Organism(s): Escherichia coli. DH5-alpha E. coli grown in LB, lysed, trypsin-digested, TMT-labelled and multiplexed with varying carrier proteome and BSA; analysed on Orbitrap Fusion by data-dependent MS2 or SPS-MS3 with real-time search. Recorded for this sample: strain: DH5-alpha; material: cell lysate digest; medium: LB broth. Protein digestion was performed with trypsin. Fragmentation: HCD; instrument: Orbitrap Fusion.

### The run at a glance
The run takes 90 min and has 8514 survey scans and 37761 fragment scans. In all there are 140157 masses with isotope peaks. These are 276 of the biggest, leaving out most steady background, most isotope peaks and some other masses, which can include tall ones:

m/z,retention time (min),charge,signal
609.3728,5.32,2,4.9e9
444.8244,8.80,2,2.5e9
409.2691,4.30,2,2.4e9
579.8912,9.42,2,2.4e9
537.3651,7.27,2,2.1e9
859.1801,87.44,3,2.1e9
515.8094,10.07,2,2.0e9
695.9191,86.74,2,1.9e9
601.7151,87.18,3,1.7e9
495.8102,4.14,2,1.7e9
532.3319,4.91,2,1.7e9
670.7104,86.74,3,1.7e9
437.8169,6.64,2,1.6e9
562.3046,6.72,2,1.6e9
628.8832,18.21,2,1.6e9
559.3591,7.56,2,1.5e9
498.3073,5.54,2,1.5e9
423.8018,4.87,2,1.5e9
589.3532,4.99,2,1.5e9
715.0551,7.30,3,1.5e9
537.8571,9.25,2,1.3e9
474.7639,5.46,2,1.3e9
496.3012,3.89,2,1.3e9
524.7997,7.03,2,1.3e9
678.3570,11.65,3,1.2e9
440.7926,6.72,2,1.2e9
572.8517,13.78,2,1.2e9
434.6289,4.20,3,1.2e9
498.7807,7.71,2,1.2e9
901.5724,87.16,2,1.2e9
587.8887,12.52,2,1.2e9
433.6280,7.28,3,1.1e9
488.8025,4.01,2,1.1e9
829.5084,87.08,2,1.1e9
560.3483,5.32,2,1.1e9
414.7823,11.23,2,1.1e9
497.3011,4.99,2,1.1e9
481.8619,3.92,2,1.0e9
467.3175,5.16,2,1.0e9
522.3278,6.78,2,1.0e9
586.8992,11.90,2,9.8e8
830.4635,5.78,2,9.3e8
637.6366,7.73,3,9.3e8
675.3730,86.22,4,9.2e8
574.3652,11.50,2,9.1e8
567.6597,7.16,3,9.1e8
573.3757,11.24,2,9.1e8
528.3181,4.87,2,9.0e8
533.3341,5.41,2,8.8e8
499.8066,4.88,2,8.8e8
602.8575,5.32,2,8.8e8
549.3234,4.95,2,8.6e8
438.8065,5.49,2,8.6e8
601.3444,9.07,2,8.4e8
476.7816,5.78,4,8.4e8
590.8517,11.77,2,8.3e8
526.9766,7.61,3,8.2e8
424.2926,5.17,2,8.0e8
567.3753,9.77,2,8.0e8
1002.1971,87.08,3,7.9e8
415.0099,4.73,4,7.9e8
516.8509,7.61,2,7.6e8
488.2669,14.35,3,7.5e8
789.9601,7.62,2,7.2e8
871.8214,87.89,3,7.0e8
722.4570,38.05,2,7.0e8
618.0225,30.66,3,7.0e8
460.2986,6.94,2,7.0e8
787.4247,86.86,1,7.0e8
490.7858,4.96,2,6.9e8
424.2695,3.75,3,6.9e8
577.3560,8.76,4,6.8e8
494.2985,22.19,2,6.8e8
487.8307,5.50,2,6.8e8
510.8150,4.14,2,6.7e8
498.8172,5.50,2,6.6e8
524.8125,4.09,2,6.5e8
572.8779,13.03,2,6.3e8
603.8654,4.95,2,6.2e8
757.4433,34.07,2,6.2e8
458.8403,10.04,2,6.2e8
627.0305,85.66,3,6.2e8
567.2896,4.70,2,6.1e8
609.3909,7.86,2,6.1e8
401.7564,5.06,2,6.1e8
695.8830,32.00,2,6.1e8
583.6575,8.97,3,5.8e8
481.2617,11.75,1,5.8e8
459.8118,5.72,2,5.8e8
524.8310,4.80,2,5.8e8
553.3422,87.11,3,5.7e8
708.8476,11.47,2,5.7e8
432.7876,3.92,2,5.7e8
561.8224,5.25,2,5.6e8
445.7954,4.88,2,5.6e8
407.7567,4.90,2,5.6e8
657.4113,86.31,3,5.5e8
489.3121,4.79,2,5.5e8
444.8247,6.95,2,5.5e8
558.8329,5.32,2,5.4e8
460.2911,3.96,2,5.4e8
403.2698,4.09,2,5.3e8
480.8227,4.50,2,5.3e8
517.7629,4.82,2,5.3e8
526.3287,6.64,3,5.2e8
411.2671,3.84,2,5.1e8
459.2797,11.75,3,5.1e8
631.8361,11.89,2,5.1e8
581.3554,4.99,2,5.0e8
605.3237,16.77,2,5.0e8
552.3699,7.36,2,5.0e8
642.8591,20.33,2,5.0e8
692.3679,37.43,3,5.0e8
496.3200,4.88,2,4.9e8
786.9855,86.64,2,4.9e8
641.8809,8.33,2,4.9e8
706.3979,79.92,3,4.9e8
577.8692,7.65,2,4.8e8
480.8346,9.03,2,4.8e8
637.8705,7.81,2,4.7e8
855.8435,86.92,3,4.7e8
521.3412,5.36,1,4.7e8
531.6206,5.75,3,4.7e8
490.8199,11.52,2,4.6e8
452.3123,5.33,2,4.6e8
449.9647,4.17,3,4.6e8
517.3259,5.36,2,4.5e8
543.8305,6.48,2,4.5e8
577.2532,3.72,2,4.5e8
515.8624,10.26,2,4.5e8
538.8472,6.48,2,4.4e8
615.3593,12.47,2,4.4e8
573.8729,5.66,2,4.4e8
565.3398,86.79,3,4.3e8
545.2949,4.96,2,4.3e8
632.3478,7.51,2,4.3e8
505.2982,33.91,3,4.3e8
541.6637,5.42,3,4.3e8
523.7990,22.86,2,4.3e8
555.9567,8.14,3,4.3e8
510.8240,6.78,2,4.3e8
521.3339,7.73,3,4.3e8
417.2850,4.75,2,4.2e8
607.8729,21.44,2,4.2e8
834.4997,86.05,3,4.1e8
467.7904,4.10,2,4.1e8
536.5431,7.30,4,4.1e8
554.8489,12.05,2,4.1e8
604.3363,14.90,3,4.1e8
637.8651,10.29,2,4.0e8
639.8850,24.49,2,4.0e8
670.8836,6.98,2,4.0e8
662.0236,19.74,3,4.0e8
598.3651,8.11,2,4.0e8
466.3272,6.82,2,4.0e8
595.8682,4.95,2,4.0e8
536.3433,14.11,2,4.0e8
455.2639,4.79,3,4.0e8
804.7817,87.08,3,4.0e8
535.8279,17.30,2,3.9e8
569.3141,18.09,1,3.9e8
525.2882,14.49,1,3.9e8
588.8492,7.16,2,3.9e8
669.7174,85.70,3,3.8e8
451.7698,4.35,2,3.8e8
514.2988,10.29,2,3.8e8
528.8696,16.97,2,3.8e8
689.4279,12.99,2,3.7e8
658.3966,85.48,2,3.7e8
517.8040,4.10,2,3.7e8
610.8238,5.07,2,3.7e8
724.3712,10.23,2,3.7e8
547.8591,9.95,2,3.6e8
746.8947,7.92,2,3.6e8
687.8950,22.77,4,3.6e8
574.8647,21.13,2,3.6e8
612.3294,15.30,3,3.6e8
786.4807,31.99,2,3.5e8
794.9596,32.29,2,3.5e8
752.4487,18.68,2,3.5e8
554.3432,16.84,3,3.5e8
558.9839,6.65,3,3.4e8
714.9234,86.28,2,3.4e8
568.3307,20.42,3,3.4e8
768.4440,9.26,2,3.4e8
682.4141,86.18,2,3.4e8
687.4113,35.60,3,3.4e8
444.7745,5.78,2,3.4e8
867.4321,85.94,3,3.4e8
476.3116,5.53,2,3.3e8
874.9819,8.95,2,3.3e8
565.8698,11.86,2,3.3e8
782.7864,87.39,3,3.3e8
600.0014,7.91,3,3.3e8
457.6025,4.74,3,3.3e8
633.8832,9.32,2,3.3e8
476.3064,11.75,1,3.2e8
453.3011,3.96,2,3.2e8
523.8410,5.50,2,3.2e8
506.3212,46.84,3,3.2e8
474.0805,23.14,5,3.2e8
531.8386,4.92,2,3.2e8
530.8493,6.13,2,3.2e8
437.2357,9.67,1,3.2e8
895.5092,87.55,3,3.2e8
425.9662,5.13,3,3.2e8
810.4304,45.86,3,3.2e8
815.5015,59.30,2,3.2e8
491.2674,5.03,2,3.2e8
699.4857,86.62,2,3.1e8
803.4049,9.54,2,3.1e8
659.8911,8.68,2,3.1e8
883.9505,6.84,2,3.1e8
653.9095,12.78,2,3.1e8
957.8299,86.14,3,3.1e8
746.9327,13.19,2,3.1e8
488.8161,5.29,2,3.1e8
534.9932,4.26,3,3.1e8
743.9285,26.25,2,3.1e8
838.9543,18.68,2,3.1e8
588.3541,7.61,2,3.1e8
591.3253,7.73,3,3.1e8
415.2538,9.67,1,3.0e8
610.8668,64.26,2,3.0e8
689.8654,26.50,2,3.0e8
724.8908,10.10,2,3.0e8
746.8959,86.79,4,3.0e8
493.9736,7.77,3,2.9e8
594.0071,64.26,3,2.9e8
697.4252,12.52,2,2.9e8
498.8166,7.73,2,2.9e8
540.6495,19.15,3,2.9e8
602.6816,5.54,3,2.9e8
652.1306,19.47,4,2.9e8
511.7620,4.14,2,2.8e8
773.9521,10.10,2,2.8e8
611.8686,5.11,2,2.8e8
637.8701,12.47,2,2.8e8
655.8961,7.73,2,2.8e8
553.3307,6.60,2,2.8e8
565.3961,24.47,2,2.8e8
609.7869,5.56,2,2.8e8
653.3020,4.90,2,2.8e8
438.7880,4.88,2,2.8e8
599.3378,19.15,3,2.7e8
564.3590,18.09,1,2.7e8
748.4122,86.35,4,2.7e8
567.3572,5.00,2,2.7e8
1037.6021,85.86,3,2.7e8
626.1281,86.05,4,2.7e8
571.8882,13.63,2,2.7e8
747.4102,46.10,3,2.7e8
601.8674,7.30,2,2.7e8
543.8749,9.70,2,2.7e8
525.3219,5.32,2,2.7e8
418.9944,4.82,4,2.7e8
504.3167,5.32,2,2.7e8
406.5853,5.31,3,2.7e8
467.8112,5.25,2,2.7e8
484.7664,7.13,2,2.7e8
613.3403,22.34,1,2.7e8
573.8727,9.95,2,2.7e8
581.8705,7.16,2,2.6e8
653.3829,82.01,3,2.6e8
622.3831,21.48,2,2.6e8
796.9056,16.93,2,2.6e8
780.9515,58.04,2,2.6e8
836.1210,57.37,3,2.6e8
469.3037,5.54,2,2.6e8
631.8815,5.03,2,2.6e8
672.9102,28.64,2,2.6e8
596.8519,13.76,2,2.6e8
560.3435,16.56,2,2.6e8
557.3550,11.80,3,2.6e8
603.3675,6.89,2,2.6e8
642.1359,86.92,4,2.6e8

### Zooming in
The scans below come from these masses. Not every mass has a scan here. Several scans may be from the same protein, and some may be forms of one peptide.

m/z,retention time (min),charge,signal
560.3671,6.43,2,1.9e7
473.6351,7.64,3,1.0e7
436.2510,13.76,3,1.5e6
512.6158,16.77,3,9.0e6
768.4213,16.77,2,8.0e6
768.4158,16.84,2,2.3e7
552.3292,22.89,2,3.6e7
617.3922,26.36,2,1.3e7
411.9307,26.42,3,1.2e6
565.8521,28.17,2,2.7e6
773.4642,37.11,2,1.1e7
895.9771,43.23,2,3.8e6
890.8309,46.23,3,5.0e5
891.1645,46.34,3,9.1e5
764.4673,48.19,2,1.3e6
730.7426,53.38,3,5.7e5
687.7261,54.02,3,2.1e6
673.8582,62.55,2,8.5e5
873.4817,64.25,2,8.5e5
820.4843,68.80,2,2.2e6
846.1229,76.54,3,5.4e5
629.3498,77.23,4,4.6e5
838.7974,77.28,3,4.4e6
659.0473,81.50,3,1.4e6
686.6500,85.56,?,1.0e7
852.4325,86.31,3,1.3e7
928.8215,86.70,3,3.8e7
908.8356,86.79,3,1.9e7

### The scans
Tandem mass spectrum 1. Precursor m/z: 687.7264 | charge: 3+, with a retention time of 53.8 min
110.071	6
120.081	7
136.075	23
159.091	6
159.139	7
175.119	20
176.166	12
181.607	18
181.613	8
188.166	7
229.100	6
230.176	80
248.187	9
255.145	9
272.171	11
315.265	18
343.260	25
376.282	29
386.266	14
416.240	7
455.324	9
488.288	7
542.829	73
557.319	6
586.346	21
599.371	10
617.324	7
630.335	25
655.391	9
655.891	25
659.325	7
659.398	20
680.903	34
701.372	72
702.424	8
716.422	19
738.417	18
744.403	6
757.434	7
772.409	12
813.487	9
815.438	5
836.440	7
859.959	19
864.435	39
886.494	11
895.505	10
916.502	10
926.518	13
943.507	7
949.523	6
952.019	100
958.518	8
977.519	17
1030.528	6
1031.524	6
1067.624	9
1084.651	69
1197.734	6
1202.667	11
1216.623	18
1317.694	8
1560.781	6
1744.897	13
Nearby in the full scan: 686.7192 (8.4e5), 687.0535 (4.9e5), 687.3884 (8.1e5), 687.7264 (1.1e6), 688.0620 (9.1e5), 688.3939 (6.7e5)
Interpretation: (tmt)-IGADDYIPK(tmt)PFNPR
Est. probability: 0.99
Ion assignments:
imm F	120.081
imm Y	136.075
y1	175.119
y2-17	255.145
y2	272.171
a1	315.265
b1	343.260
y7^2	542.829
b4	586.346
y8^2	599.371
y5	630.335
y9^2	680.903
b5	701.372
b9^2	716.422
y10^2	738.417
PK(tmt)PFN internal	813.487
a6	836.440
y13^2	859.959
b6	864.435
b12-18^2	886.494
b12^2	895.505
a7	949.523
b7	977.519
y7-17	1067.624
y7	1084.651
y8	1197.734

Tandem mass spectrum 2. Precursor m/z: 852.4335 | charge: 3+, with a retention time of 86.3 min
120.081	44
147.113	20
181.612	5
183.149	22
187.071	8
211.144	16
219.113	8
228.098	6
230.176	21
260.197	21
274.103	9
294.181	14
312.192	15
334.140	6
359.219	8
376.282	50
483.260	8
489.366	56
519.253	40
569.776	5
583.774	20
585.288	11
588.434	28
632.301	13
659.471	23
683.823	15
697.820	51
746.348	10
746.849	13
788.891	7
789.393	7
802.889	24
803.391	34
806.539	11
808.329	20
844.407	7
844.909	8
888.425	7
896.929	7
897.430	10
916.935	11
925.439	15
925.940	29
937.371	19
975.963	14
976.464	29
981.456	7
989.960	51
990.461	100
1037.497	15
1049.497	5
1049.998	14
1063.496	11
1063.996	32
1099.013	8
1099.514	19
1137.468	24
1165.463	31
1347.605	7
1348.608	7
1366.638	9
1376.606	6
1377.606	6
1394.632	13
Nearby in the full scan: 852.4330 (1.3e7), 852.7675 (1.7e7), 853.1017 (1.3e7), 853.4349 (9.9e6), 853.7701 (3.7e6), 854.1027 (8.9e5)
Interpretation: EMFREDEPMPLTSGEFAVLK(tmt)
Est. probability: 0.90
Ion assignments:
imm F	120.081
SGE internal	274.103
PLT-18 internal	294.181
PLT internal	312.192
GEF internal	334.140
y1	376.282
y2	489.366
y3	588.434
y4	659.471
y5	806.539
b6	808.329
b7	937.371
b9	1165.463

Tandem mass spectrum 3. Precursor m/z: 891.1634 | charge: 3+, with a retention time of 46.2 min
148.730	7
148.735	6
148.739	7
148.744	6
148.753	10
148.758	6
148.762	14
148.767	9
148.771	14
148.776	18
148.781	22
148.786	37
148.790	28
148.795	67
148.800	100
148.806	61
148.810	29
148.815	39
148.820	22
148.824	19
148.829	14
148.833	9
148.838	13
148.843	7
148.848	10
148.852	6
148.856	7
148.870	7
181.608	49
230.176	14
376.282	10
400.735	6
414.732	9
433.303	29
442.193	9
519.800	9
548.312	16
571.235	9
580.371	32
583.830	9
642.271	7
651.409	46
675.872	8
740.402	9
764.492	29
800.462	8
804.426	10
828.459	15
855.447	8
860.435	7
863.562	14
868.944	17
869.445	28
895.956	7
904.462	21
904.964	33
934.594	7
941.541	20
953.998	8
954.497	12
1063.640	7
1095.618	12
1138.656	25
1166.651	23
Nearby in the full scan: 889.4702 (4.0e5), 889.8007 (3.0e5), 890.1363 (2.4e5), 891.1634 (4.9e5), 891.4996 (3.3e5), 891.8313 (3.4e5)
Interpretation: (tmt)-RQANELPGAPSQEEAVIAFGK(tmt) as its M+1 isotope
Est. probability: 0.90
Ion assignments:
y1	376.282
b5^2	414.732
y2	433.303
PSQE internal	442.193
b7^2	519.800
b8^2	548.312
y3	580.371
b9^2	583.830
y4	651.409
b11^2	675.872
y5	764.492
a5	800.462
b13^2	804.426
b5	828.459
b14-17^2	860.435
y6	863.562
b14^2	868.944
b14^2+i	869.445
b15-17^2	895.956
b15^2	904.462
b15^2+i	904.964
y7	934.594
b6	941.541
b16^2	953.998
b16^2+i	954.497
y8	1063.640
b8	1095.618
a9	1138.656
b9	1166.651

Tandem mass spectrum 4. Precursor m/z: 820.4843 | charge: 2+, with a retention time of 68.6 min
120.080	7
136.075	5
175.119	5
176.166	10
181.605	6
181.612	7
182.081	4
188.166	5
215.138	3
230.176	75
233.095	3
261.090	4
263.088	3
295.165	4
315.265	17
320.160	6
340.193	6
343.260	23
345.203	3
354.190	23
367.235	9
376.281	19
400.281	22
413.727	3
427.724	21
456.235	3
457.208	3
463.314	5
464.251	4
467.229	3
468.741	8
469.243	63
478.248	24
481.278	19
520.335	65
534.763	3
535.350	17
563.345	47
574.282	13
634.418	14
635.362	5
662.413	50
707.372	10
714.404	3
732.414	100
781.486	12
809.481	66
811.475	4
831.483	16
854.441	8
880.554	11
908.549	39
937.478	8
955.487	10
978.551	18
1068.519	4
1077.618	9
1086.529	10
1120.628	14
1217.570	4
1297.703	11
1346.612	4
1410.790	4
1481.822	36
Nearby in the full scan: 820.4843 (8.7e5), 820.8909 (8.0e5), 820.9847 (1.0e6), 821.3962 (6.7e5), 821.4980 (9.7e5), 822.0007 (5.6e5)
Interpretation: (tmt)-LGYVFVPDGSK(tmt)
Est. probability: 0.99
Ion assignments:
imm F	120.080
imm Y	136.075
a1	315.265
b1	343.260
y1	376.281
b2	400.281
y2	463.314
y3	520.335
a3	535.350
b3	563.345
a4	634.418
y4	635.362
b4	662.413
y5-18	714.404
y5	732.414
a5	781.486
b5	809.481
precursor-18^2	811.475
y6	831.483
a6	880.554
b6	908.549
y7	978.551
y8	1077.618
b8	1120.628
y10	1297.703

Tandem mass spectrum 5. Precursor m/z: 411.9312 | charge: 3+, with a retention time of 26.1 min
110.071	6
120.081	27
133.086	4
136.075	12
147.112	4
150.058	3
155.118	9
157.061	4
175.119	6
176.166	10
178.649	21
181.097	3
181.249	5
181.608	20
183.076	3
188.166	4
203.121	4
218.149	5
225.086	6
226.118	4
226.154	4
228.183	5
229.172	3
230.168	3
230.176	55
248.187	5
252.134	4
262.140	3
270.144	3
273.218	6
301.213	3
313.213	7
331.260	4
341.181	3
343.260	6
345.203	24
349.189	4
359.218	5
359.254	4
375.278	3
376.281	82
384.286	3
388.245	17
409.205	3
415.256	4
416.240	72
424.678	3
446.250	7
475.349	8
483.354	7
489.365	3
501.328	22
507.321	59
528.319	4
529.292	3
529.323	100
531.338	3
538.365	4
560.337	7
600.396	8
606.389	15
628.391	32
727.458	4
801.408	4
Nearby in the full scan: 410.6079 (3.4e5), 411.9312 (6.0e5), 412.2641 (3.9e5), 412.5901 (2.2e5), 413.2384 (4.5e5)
Interpretation: (tmt)-DALVVMK(tmt)
Est. probability: 0.98
Ion assignments:
b1	345.203
y1-17	359.254
y1	376.281
a2	388.245
b2	416.240
a3	501.328
y2	507.321
b3	529.323
a4	600.396
y3	606.389
b4	628.391
b5	727.458

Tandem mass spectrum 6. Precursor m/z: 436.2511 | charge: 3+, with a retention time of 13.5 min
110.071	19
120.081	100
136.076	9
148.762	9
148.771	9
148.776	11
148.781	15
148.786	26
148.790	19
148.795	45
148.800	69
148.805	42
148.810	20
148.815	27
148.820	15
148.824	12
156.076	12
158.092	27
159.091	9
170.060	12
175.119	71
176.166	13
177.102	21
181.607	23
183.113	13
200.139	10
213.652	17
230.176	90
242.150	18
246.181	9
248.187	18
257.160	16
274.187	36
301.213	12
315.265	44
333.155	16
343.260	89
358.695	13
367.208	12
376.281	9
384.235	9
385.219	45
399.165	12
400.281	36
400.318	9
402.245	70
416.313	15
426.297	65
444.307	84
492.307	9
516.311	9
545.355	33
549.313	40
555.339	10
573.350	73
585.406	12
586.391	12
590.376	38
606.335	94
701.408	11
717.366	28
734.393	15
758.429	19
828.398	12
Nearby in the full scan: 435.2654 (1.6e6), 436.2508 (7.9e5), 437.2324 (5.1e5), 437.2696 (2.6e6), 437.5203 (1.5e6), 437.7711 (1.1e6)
Interpretation: (tmt)-LTEQGFQVR
Est. probability: 0.99
Ion assignments:
imm F	120.081
y1-17	158.092
y1	175.119
y2-17	257.160
y2	274.187
QGF internal	333.155
y3-18	384.235
y3-17	385.219
y3	402.245
y4	549.313
b3	573.350
y5	606.335
b4	701.408
y6-17	717.366
y6	734.393
b5	758.429

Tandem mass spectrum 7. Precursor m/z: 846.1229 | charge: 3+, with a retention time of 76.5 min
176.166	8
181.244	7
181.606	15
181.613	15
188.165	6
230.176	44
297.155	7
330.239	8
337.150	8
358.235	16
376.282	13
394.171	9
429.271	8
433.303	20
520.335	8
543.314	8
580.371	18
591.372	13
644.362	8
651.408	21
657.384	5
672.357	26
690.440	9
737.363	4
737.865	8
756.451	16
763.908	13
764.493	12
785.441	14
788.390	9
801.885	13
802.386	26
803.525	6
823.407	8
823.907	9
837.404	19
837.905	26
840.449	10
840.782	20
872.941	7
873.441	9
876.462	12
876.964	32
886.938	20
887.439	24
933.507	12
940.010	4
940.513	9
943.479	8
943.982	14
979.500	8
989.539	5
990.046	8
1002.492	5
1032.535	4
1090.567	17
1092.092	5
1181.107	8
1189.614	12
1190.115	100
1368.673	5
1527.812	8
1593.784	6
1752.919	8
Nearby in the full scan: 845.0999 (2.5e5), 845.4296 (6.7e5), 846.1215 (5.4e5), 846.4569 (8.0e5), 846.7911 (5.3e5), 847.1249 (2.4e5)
Interpretation: (tmt)-QANELPGAPSQEEAVIAFGK(tmt), carrying a sodium ion in place of a proton (+21.982 Da) at an undetermined site
Est. probability: 0.90
Ion assignments:
a1	330.239
b1	358.235
y1	376.282
b2	429.271
y2	433.303
b3	543.314
y3	580.371
a4	644.362
y4	651.408
b4	672.357
y12^2	763.908
y5	764.493
b5	785.441
precursor-17^3	840.449
precursor-17^3+i	840.782
y15^2	876.462
b9-17	1090.567

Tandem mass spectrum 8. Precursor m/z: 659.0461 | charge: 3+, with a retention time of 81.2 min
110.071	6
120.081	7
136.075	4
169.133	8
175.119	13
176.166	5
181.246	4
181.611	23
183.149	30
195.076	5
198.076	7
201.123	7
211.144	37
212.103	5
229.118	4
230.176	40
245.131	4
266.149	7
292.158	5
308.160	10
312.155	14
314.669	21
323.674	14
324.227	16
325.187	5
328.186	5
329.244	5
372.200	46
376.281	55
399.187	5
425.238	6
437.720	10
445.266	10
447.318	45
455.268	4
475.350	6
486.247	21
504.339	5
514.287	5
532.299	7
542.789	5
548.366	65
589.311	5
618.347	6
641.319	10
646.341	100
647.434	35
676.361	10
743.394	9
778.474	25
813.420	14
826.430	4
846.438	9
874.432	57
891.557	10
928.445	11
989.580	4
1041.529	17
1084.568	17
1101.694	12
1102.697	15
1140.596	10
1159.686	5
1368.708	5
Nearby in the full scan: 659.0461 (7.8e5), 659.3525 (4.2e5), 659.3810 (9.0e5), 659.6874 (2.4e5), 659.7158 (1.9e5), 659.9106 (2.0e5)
Interpretation: (tmt)-SQSNPMPIIMVTAK(tmt)
Est. probability: 0.99
Ion assignments:
PI-28 internal	183.149
VT internal	201.123
PI internal	211.144
NP internal	212.103
y1	376.281
b2	445.266
y2	447.318
b3-18	514.287
b3	532.299
y3	548.366
a4	618.347
b4	646.341
y4	647.434
b5	743.394
y5	778.474
a6	846.438
b6	874.432
y6	891.557
b8	1084.568
y8	1101.694
y8+i	1102.697

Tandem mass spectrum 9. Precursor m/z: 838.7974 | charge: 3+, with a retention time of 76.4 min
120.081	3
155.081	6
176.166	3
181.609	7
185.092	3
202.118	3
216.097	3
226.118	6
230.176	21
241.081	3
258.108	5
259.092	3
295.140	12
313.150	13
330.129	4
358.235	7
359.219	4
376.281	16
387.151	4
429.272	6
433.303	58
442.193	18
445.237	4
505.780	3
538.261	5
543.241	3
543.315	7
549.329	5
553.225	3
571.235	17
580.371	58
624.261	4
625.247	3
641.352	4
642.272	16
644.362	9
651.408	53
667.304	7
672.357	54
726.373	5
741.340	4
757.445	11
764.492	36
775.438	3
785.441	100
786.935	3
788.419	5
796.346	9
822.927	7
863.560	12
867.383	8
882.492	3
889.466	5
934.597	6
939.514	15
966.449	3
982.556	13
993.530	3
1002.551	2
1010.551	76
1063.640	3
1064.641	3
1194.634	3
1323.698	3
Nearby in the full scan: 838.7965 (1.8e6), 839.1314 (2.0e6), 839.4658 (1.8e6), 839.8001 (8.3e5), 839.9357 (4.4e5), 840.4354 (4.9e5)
Relative to scan 7, the neutral mass is about 21.98 Da lighter. Recurring here: scan 7's b3, b4, b5, y1, y2, y3, y4 and y5.
Interpretation: (tmt)-QANELPGAPSQEEAVIAFGK(tmt)
Est. probability: 0.99
Ion assignments:
imm F	120.081
PG internal	155.081
PS internal	185.092
SQ internal	216.097
PGA internal	226.118
EE-18 internal	241.081
QE internal	258.108
EE internal	259.092
PSQ-18 internal	295.140
PSQ internal	313.150
EEA internal	330.129
b1	358.235
y1	376.281
QEE internal	387.151
b2	429.272
y2	433.303
PSQE internal	442.193
PGAPSQ internal	538.261
b3	543.315
y3	580.371
a4	644.362
y4	651.408
b4	672.357
a5	757.445
y5	764.492
b5	785.441
y6	863.560
b6	882.492
y7	934.597
b7	939.514
a8	982.556
b8-17	993.530
b8	1010.551
y8	1063.640
y8+i	1064.641
b10	1194.634

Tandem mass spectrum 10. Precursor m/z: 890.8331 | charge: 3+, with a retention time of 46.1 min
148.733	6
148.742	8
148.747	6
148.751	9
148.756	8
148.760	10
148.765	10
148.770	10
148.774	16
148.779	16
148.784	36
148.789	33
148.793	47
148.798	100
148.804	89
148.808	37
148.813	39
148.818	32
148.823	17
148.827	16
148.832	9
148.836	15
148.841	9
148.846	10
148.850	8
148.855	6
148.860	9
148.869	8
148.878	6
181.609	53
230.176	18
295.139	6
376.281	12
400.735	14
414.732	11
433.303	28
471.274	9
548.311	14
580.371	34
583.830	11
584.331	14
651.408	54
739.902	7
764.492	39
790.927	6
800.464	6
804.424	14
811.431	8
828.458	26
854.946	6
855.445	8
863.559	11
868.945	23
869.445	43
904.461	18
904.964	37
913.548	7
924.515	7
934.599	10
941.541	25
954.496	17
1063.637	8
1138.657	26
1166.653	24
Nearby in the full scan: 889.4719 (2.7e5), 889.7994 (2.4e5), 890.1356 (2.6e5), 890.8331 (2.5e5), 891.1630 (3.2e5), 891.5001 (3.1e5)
Against scan 9, this peptide measures about 156.11 Da heavier. Recurring here: that scan's y1, y2, y3, y4, y5, y6, y7 and y8. Shifted by that mass: scan 9's b4 to 828.458 (b5 here), b5 to 941.541 (b6 here), b8 to 1166.653 (b9 here).
Interpretation: (tmt)-RQANELPGAPSQEEAVIAFGK(tmt)
Est. probability: 0.99
Ion assignments:
y1	376.281
b5^2	414.732
y2	433.303
b6^2	471.274
b8^2	548.311
y3	580.371
b9^2	583.830
b9^2+i	584.331
y4	651.408
b12^2	739.902
y5	764.492
a5	800.464
b13^2	804.424
b5-17	811.431
b5	828.458
y6	863.559
b14^2	868.945
b14^2+i	869.445
b15^2	904.461
b15^2+i	904.964
a6	913.548
b6-17	924.515
y7	934.599
b6	941.541
y8	1063.637
a9	1138.657
b9	1166.653

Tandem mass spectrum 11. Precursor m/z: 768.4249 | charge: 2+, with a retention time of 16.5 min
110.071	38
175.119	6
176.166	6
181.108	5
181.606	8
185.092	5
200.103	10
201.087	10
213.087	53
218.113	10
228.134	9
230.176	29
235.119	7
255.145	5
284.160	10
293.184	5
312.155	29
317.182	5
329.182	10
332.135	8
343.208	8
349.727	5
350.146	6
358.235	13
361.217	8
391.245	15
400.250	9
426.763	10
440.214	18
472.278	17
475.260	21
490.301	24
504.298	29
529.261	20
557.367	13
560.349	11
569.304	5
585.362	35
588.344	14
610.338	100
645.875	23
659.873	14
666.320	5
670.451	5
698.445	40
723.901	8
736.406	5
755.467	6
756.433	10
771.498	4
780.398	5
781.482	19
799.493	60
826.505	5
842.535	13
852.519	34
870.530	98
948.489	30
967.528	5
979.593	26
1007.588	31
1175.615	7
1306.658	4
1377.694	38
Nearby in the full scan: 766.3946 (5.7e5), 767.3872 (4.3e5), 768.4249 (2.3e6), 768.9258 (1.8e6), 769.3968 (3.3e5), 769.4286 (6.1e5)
Interpretation: (tmt)-MNLPAPNPEAPR
Est. probability: 0.85
Ion assignments:
y1	175.119
y2-17	255.145
y3	343.208
y5	569.304
y6-17	666.320
b5	756.433
y7	780.398
y9	948.489
b7	967.528
y11	1175.615

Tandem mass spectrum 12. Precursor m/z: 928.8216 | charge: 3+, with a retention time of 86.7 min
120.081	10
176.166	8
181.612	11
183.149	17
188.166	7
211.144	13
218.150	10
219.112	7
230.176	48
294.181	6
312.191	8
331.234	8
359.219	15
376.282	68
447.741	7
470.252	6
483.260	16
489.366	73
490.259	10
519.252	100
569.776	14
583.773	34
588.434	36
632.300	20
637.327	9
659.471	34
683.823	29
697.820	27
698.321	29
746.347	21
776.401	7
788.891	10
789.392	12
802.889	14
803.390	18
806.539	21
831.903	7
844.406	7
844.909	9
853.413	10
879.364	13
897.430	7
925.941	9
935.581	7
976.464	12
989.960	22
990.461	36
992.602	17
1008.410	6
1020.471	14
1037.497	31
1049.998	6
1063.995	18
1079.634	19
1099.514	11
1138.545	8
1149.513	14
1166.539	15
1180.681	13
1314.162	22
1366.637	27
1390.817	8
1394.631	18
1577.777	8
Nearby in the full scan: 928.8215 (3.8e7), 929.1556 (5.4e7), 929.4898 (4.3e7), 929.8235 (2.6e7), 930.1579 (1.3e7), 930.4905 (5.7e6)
Relative to scan 2, this peptide measures about 229.16 Da heavier. Recurring here: scan 2's y1, y2, y3, y4 and y5. Moved by the same mass: scan 2's b6 to 1037.497, b7 to 1166.539, b9 to 1394.631.
Interpretation: (tmt)-EMFREDEPMPLTSGEFAVLK(tmt)
Est. probability: 0.99
Ion assignments:
imm F	120.081
PL-28 internal	183.149
PL internal	211.144
FA internal	219.112
PLT-18 internal	294.181
PLT internal	312.191
b1	359.219
y1	376.282
y2	489.366
b2	490.259
b6^2	519.252
b7^2	583.773
y3	588.434
b8^2	632.300
b3	637.327
y4	659.471
b9^2	697.820
b9^2+i	698.321
b10^2	746.347
b4-17	776.401
b11^2	802.889
b11^2+i	803.390
y5	806.539
b12-18^2	844.406
b12-18^2+i	844.909
b12^2	853.413
y6	935.581
b15^2	989.960
b15^2+i	990.461
y7	992.602
b6-17	1020.471
b6	1037.497
y8	1079.634
a7	1138.545
b7-17	1149.513
b7	1166.539
y9	1180.681
a9	1366.637
y11	1390.817
b9	1394.631

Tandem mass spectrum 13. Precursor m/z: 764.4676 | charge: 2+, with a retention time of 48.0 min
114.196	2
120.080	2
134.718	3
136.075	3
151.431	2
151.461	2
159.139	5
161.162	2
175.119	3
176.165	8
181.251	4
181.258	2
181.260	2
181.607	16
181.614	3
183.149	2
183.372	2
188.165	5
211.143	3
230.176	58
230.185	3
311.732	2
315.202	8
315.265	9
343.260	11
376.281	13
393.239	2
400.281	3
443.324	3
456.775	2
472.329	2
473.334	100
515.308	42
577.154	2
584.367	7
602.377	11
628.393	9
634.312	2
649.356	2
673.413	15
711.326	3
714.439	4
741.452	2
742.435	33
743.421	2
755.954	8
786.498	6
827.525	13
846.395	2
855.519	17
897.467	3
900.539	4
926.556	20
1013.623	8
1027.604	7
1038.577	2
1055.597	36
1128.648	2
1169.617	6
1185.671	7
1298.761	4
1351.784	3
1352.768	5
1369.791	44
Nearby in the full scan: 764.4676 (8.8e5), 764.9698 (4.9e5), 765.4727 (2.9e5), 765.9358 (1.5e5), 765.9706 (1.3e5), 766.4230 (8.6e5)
Interpretation: (tmt)-LGDLNIAEPK(tmt)
Est. probability: 0.99
Ion assignments:
a1	315.265
b1	343.260
y1	376.281
b2	400.281
y2	473.334
b3	515.308
y3-18	584.367
y3	602.377
b4	628.393
y4	673.413
a5	714.439
b5	742.435
precursor-17^2	755.954
y5	786.498
a6	827.525
b6	855.519
y6	900.539
b7	926.556
y7	1013.623
a8	1027.604
b8-17	1038.577
b8	1055.597
y8	1128.648
y9	1185.671

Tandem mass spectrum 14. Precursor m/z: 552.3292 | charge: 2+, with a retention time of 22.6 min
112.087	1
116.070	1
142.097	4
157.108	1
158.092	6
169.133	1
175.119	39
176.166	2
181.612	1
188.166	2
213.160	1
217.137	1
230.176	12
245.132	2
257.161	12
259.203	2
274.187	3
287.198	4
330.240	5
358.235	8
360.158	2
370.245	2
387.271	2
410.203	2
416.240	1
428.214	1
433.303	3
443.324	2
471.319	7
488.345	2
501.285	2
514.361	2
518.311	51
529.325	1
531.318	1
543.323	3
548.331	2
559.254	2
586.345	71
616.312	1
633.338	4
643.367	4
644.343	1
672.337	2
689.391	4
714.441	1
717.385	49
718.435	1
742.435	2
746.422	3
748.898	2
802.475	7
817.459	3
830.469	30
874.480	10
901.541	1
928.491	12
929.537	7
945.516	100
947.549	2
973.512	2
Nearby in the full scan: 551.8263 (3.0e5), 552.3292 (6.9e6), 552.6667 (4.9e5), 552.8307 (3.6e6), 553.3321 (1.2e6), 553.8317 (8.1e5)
Interpretation: (tmt)-GAIDMIVR
Est. probability: 0.99
Ion assignments:
imm R-17	112.087
y1-18	157.108
y1-17	158.092
y1	175.119
IV internal	213.160
MI-28 internal	217.137
MI internal	245.132
y2-17	257.161
y2	274.187
IDM internal	360.158
y3-17	370.245
y3	387.271
y4-17	501.285
y4	518.311
precursor-18^2	543.323
b4	586.345
y5-17	616.312
y5	633.338
b5	717.385
y6	746.422
a6	802.475
y7	817.459
b6	830.469
a7	901.541
b7	929.537

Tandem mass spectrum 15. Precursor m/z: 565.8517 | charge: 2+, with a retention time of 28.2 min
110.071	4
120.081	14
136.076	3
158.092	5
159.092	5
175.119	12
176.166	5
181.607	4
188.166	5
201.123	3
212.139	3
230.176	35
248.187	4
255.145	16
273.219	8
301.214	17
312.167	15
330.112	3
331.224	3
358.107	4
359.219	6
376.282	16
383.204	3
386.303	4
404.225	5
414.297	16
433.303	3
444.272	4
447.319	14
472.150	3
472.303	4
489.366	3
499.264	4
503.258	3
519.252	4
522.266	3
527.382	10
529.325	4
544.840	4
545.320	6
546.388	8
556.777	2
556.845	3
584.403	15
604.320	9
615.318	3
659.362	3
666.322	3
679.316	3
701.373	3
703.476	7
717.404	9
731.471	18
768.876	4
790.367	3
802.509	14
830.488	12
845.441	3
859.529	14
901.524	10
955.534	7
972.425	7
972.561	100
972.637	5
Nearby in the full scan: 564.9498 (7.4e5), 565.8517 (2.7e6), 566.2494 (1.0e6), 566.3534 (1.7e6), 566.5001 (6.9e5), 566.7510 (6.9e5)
Interpretation: (tmt)-ALIGFAGPR
Est. probability: 0.99
Ion assignments:
imm F	120.081
y1-17	158.092
y1	175.119
y2-17	255.145
a1	273.219
b1	301.214
y3-17	312.167
y4-17	383.204
a2	386.303
b2	414.297
b3	527.382
precursor-18^2	556.845
b4	584.403
y6	604.320
a5	703.476
y7	717.404
b5	731.471
b6	802.509
y8	830.488
b7	859.529

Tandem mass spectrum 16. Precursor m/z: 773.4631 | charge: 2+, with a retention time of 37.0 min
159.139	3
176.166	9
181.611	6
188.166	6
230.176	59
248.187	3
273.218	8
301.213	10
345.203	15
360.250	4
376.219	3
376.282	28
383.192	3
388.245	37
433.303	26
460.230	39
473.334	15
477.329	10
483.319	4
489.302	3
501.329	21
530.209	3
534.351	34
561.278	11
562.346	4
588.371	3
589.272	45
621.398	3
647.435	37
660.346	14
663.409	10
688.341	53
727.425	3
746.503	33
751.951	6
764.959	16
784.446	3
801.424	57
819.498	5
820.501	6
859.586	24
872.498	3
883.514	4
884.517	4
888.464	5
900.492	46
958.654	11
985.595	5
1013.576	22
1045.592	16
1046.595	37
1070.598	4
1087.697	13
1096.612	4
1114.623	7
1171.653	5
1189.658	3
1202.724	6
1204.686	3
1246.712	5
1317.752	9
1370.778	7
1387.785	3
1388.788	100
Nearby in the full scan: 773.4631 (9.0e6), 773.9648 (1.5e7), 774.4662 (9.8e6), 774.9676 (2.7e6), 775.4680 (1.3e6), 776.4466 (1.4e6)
Interpretation: (tmt)-ASIPEGVWTK(tmt)
Est. probability: 0.99
Ion assignments:
a1	273.218
b1	301.213
a2	360.250
y1	376.282
b2	388.245
a3	473.334
y2	477.329
b3-18	483.319
b3	501.329
y3	663.409
b5	727.425
precursor-17^2	764.959
b6	784.446
y5	819.498
b7	883.514
y7	1045.592

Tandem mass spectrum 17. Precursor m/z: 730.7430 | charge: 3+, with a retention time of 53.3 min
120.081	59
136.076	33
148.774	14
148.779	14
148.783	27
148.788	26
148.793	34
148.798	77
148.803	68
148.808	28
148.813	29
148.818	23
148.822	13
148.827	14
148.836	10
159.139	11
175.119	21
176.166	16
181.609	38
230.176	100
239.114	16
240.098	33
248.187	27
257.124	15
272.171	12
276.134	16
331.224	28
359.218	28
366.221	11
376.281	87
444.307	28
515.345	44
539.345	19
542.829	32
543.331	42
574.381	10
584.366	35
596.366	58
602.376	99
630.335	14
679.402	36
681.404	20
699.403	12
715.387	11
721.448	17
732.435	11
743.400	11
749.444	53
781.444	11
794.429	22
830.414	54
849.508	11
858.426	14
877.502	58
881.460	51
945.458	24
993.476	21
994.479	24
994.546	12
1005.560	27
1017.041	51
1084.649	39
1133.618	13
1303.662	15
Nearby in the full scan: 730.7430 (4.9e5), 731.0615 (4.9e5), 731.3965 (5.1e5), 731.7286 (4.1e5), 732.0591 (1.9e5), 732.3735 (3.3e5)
Compared with scan 1, this peptide measures about 129.05 Da heavier. Recurring here: scan 1's y1, y2, y5, y7 and y7^2. Shifted by that mass: that scan's b4 to 715.387 (b5 here), b5 to 830.414 (b6 here), b6 to 993.476 (b7 here).
Interpretation: (tmt)-EIGADDYIPK(tmt)PFNPR
Est. probability: 0.99
Ion assignments:
imm F	120.081
imm Y	136.076
y1	175.119
y2	272.171
a1	331.224
b1	359.218
a2	444.307
y7^2	542.829
y7^2+i	543.331
y5	630.335
b5	715.387
b6	830.414
b7	993.476
b7+i	994.479
y7	1084.649

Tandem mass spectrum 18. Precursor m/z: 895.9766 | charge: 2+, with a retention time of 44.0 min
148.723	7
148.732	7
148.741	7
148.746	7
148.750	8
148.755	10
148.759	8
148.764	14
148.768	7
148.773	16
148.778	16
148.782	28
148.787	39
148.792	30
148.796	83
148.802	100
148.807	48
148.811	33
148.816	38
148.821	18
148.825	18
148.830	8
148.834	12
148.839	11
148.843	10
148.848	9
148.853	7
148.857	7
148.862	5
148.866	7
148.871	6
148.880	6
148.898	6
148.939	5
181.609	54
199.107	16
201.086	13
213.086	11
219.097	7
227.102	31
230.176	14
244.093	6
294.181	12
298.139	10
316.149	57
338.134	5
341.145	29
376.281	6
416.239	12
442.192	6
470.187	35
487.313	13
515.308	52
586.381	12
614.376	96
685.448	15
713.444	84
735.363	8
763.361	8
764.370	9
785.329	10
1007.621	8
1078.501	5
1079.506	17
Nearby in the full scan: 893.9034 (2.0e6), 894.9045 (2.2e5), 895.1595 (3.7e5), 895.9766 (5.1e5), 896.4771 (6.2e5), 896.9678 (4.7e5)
Interpretation: (tmt)-EGVVVPPVPDQEPEA
Est. probability: 0.98
Ion assignments:
y2-18	201.086
y2	219.097
VPP internal	294.181
y3-18	298.139
y3	316.149
PDQ internal	341.145
b2	416.239
PDQE internal	470.187
a3	487.313
b3	515.308
a4	586.381
b4	614.376
a5	685.448
b5	713.444
y7	785.329
y10	1078.501

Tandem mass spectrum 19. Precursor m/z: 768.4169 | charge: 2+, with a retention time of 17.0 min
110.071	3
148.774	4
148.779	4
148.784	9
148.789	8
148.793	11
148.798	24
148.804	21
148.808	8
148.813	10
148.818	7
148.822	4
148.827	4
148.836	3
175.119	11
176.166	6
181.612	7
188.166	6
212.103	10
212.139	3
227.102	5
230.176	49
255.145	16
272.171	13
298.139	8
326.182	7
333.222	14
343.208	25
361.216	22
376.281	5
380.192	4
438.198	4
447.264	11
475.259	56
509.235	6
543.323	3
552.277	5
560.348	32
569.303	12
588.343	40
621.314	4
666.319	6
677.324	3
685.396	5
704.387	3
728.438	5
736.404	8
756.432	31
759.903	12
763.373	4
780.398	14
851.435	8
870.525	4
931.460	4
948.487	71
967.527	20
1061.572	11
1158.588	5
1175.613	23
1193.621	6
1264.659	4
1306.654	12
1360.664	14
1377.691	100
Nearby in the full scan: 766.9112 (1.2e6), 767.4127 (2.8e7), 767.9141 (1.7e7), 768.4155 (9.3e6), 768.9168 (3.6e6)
The same precursor as scan 11. Shared peaks include scan 11's b5, b7, y1, y3, y5, y7, y9 and y11.
Interpretation: (tmt)-MNLPAPNPEAPR
Est. probability: 0.99
Ion assignments:
y1	175.119
PN internal	212.103
PE internal	227.102
y2-17	255.145
y2	272.171
PEA internal	298.139
y3-17	326.182
y3	343.208
PAPN internal	380.192
PNPE internal	438.198
PNPEA internal	509.235
y5-17	552.277
y5	569.303
b3	588.343
y6-17	666.319
b4	685.396
b5	756.432
precursor-17^2	759.903
y7-17	763.373
y7	780.398
y8	851.435
y9-17	931.460
y9	948.487
b7	967.527
y10	1061.572
y11-17	1158.588
y11	1175.613
b9	1193.621
b10	1264.659

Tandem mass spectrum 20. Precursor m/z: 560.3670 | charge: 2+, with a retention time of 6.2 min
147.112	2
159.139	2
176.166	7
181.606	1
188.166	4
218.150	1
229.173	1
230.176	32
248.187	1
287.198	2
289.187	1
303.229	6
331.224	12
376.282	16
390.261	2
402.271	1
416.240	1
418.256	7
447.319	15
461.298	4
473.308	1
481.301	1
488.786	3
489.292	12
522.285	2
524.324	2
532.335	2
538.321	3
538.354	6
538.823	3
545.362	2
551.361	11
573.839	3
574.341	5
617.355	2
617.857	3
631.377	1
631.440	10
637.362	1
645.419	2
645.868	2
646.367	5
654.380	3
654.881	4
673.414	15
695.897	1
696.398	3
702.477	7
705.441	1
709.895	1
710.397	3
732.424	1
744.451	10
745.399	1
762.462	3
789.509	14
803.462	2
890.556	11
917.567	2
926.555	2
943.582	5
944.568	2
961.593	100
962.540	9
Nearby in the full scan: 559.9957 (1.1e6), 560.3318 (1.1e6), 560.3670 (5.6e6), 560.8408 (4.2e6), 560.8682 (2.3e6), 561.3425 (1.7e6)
Interpretation: (tmt)-TSAALAK(tmt)
Est. probability: 0.95
Ion assignments:
a1	303.229
b1	331.224
y1	376.282
a2	390.261
b2	418.256
y2	447.319
a3	461.298
b3	489.292
precursor-18^2	551.361
y4	631.440
a5	645.419
b5	673.414
y5	702.477
b6	744.451
y6	789.509

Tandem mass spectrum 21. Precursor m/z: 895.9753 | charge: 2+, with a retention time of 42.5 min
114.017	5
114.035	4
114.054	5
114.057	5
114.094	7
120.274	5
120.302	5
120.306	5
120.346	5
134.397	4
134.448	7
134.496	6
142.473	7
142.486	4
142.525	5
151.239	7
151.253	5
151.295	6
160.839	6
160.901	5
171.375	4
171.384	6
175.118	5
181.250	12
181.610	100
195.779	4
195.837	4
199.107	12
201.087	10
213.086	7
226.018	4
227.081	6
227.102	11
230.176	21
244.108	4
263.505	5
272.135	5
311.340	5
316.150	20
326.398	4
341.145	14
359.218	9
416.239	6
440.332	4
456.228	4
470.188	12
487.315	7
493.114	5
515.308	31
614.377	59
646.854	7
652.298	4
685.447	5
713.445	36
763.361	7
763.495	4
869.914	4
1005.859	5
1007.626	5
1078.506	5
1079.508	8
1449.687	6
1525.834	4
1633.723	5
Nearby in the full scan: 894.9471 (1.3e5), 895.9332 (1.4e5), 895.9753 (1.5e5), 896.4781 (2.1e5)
Same precursor as scan 18, but 2 min earlier. The peaks in common include scan 18's b2, b3, b4, b5, y3 and y10.
Interpretation: (tmt)-EGVVVPPVPDQEPEA
Est. probability: 0.90
Ion assignments:
y2-18	201.087
y3	316.150
b1	359.218
b2	416.239
a3	487.315
b3	515.308
b4	614.377
a5	685.447
b5	713.445
y10	1078.506

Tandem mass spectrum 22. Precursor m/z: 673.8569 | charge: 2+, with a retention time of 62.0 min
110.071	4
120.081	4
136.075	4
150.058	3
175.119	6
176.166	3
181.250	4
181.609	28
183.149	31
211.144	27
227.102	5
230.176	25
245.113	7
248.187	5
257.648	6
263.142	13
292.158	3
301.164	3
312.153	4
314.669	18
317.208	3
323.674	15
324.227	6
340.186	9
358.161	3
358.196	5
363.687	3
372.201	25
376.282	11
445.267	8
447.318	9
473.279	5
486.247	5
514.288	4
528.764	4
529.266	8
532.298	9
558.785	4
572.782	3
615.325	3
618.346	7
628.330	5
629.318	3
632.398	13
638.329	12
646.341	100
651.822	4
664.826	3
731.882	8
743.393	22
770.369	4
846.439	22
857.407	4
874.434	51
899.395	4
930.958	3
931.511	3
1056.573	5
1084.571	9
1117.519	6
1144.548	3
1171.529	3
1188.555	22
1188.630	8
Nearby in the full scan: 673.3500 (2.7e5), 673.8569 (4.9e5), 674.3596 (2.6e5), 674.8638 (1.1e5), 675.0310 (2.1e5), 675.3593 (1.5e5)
Compared with scan 8, the neutral mass is about 628.42 Da lighter. The peaks in common include scan 8's b2, b3, b4, b5, b6 and b8. Moved by the same mass: scan 8's y5 to 150.058 (y1 here), y6 to 263.142 (y2 here), y8 to 473.279 (y4 here).
Interpretation: (tmt)-SQSNPMPIIM
Est. probability: 0.99
Ion assignments:
y1	150.058
y2	263.142
b1	317.208
PII internal	324.227
b2	445.267
y4	473.279
b3-18	514.288
b3	532.298
a4	618.346
b4-18	628.330
b4-17	629.318
b4	646.341
b5	743.393
a6	846.439
b6-17	857.407
b6	874.434
a8	1056.573
b8	1084.571

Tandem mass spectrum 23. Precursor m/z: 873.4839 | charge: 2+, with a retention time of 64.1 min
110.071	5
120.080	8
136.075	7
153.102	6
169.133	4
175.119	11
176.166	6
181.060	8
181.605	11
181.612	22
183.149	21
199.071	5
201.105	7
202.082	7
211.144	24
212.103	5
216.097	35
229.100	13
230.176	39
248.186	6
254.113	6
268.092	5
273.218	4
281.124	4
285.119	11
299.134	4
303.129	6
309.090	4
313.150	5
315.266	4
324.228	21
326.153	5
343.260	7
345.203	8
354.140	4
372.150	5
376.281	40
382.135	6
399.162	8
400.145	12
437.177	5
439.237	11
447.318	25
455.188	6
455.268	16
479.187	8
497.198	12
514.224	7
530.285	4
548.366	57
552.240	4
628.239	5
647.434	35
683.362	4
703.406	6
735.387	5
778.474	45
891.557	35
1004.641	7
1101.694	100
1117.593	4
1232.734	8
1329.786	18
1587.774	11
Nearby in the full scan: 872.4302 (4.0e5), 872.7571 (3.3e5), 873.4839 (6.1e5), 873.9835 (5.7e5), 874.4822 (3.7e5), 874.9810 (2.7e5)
Against scan 8, the neutral mass is about 229.16 Da lighter. The peaks in common include scan 8's y1, y2, y3, y4, y5, y6 and y8. Shifted by that mass: that scan's b2 to 216.097, b3 to 303.129, b5 to 514.224.
Interpretation: SQSNPMPIIMVTAK(tmt)
Est. probability: 0.99
Ion assignments:
PI-28 internal	183.149
b2-17	199.071
PM-28 internal	201.105
SN internal	202.082
PI internal	211.144
NP internal	212.103
b2	216.097
PM internal	229.100
SNP-18 internal	281.124
b3-18	285.119
SNP internal	299.134
b3	303.129
PII internal	324.228
PMP internal	326.153
y1	376.281
b4-18	399.162
b4-17	400.145
PMPI internal	439.237
y2	447.318
MPII internal	455.268
b5-17	497.198
b5	514.224
y3	548.366
b6-17	628.239
y4	647.434
PMPIIM internal	683.362
y5	778.474
y6	891.557
y7	1004.641
y8	1101.694
y9	1232.734
y10	1329.786

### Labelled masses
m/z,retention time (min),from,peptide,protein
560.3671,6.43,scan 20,(tmt)-TSAALAK(tmt),accD (or a close relative)
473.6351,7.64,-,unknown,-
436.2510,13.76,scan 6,(tmt)-LTEQGFQVR,ompR
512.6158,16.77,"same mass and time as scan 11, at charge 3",(tmt)-MNLPAPNPEAPR,accD
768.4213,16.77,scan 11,(tmt)-MNLPAPNPEAPR,accD
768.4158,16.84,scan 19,(tmt)-MNLPAPNPEAPR,accD
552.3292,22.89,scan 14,(tmt)-GAIDMIVR,accD
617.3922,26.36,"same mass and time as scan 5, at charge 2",(tmt)-DALVVMK(tmt),accD
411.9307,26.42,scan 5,(tmt)-DALVVMK(tmt),accD
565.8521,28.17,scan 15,(tmt)-ALIGFAGPR,accD
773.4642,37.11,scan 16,(tmt)-ASIPEGVWTK(tmt),accD
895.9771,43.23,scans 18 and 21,(tmt)-EGVVVPPVPDQEPEA,accD
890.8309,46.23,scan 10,(tmt)-RQANELPGAPSQEEAVIAFGK(tmt),ompR
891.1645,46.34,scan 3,(tmt)-RQANELPGAPSQEEAVIAFGK(tmt) as its M+1 isotope,ompR
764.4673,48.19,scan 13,(tmt)-LGDLNIAEPK(tmt),accD
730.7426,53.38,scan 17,(tmt)-EIGADDYIPK(tmt)PFNPR,ompR
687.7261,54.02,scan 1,(tmt)-IGADDYIPK(tmt)PFNPR,ompR
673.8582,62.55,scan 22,(tmt)-SQSNPMPIIM,ompR
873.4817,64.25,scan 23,SQSNPMPIIMVTAK(tmt),ompR
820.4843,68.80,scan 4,(tmt)-LGYVFVPDGSK(tmt),ompR
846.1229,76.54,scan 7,(tmt)-QANELPGAPSQEEAVIAFGK(tmt) with a sodium ion in place of a proton (+21.982 Da) (unlocalised),ompR
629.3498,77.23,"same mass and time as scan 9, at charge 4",(tmt)-QANELPGAPSQEEAVIAFGK(tmt),ompR
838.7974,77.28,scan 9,(tmt)-QANELPGAPSQEEAVIAFGK(tmt),ompR
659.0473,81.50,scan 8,(tmt)-SQSNPMPIIMVTAK(tmt),ompR
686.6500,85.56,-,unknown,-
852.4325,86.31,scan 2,EMFREDEPMPLTSGEFAVLK(tmt),ompR
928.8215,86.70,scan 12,(tmt)-EMFREDEPMPLTSGEFAVLK(tmt),ompR
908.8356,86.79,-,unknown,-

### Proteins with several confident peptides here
- Scans 1, 2, 3, 4, 6, 7, 8, 9, 10, 12, 17, 22 and 23: 9 peptides of DNA-binding dual transcriptional regulator OmpR (ompR, P0AA18). These scans cover residues 24-32, 72-85, 96-110, 122-142, 151-170 and 228-238 of its 239 residues.
- Scans 5, 11, 13, 14, 15, 16, 18, 19, 20 and 21: 8 peptides of Acetyl-coenzyme A carboxylase carboxyl transferase subunit beta (accD, P0A9Q6). These scans cover residues 17-26, 106-112, 180-186, 213-231, 255-262 and 278-304 of its 304 residues. 1 of the peptides could also come from a close relative.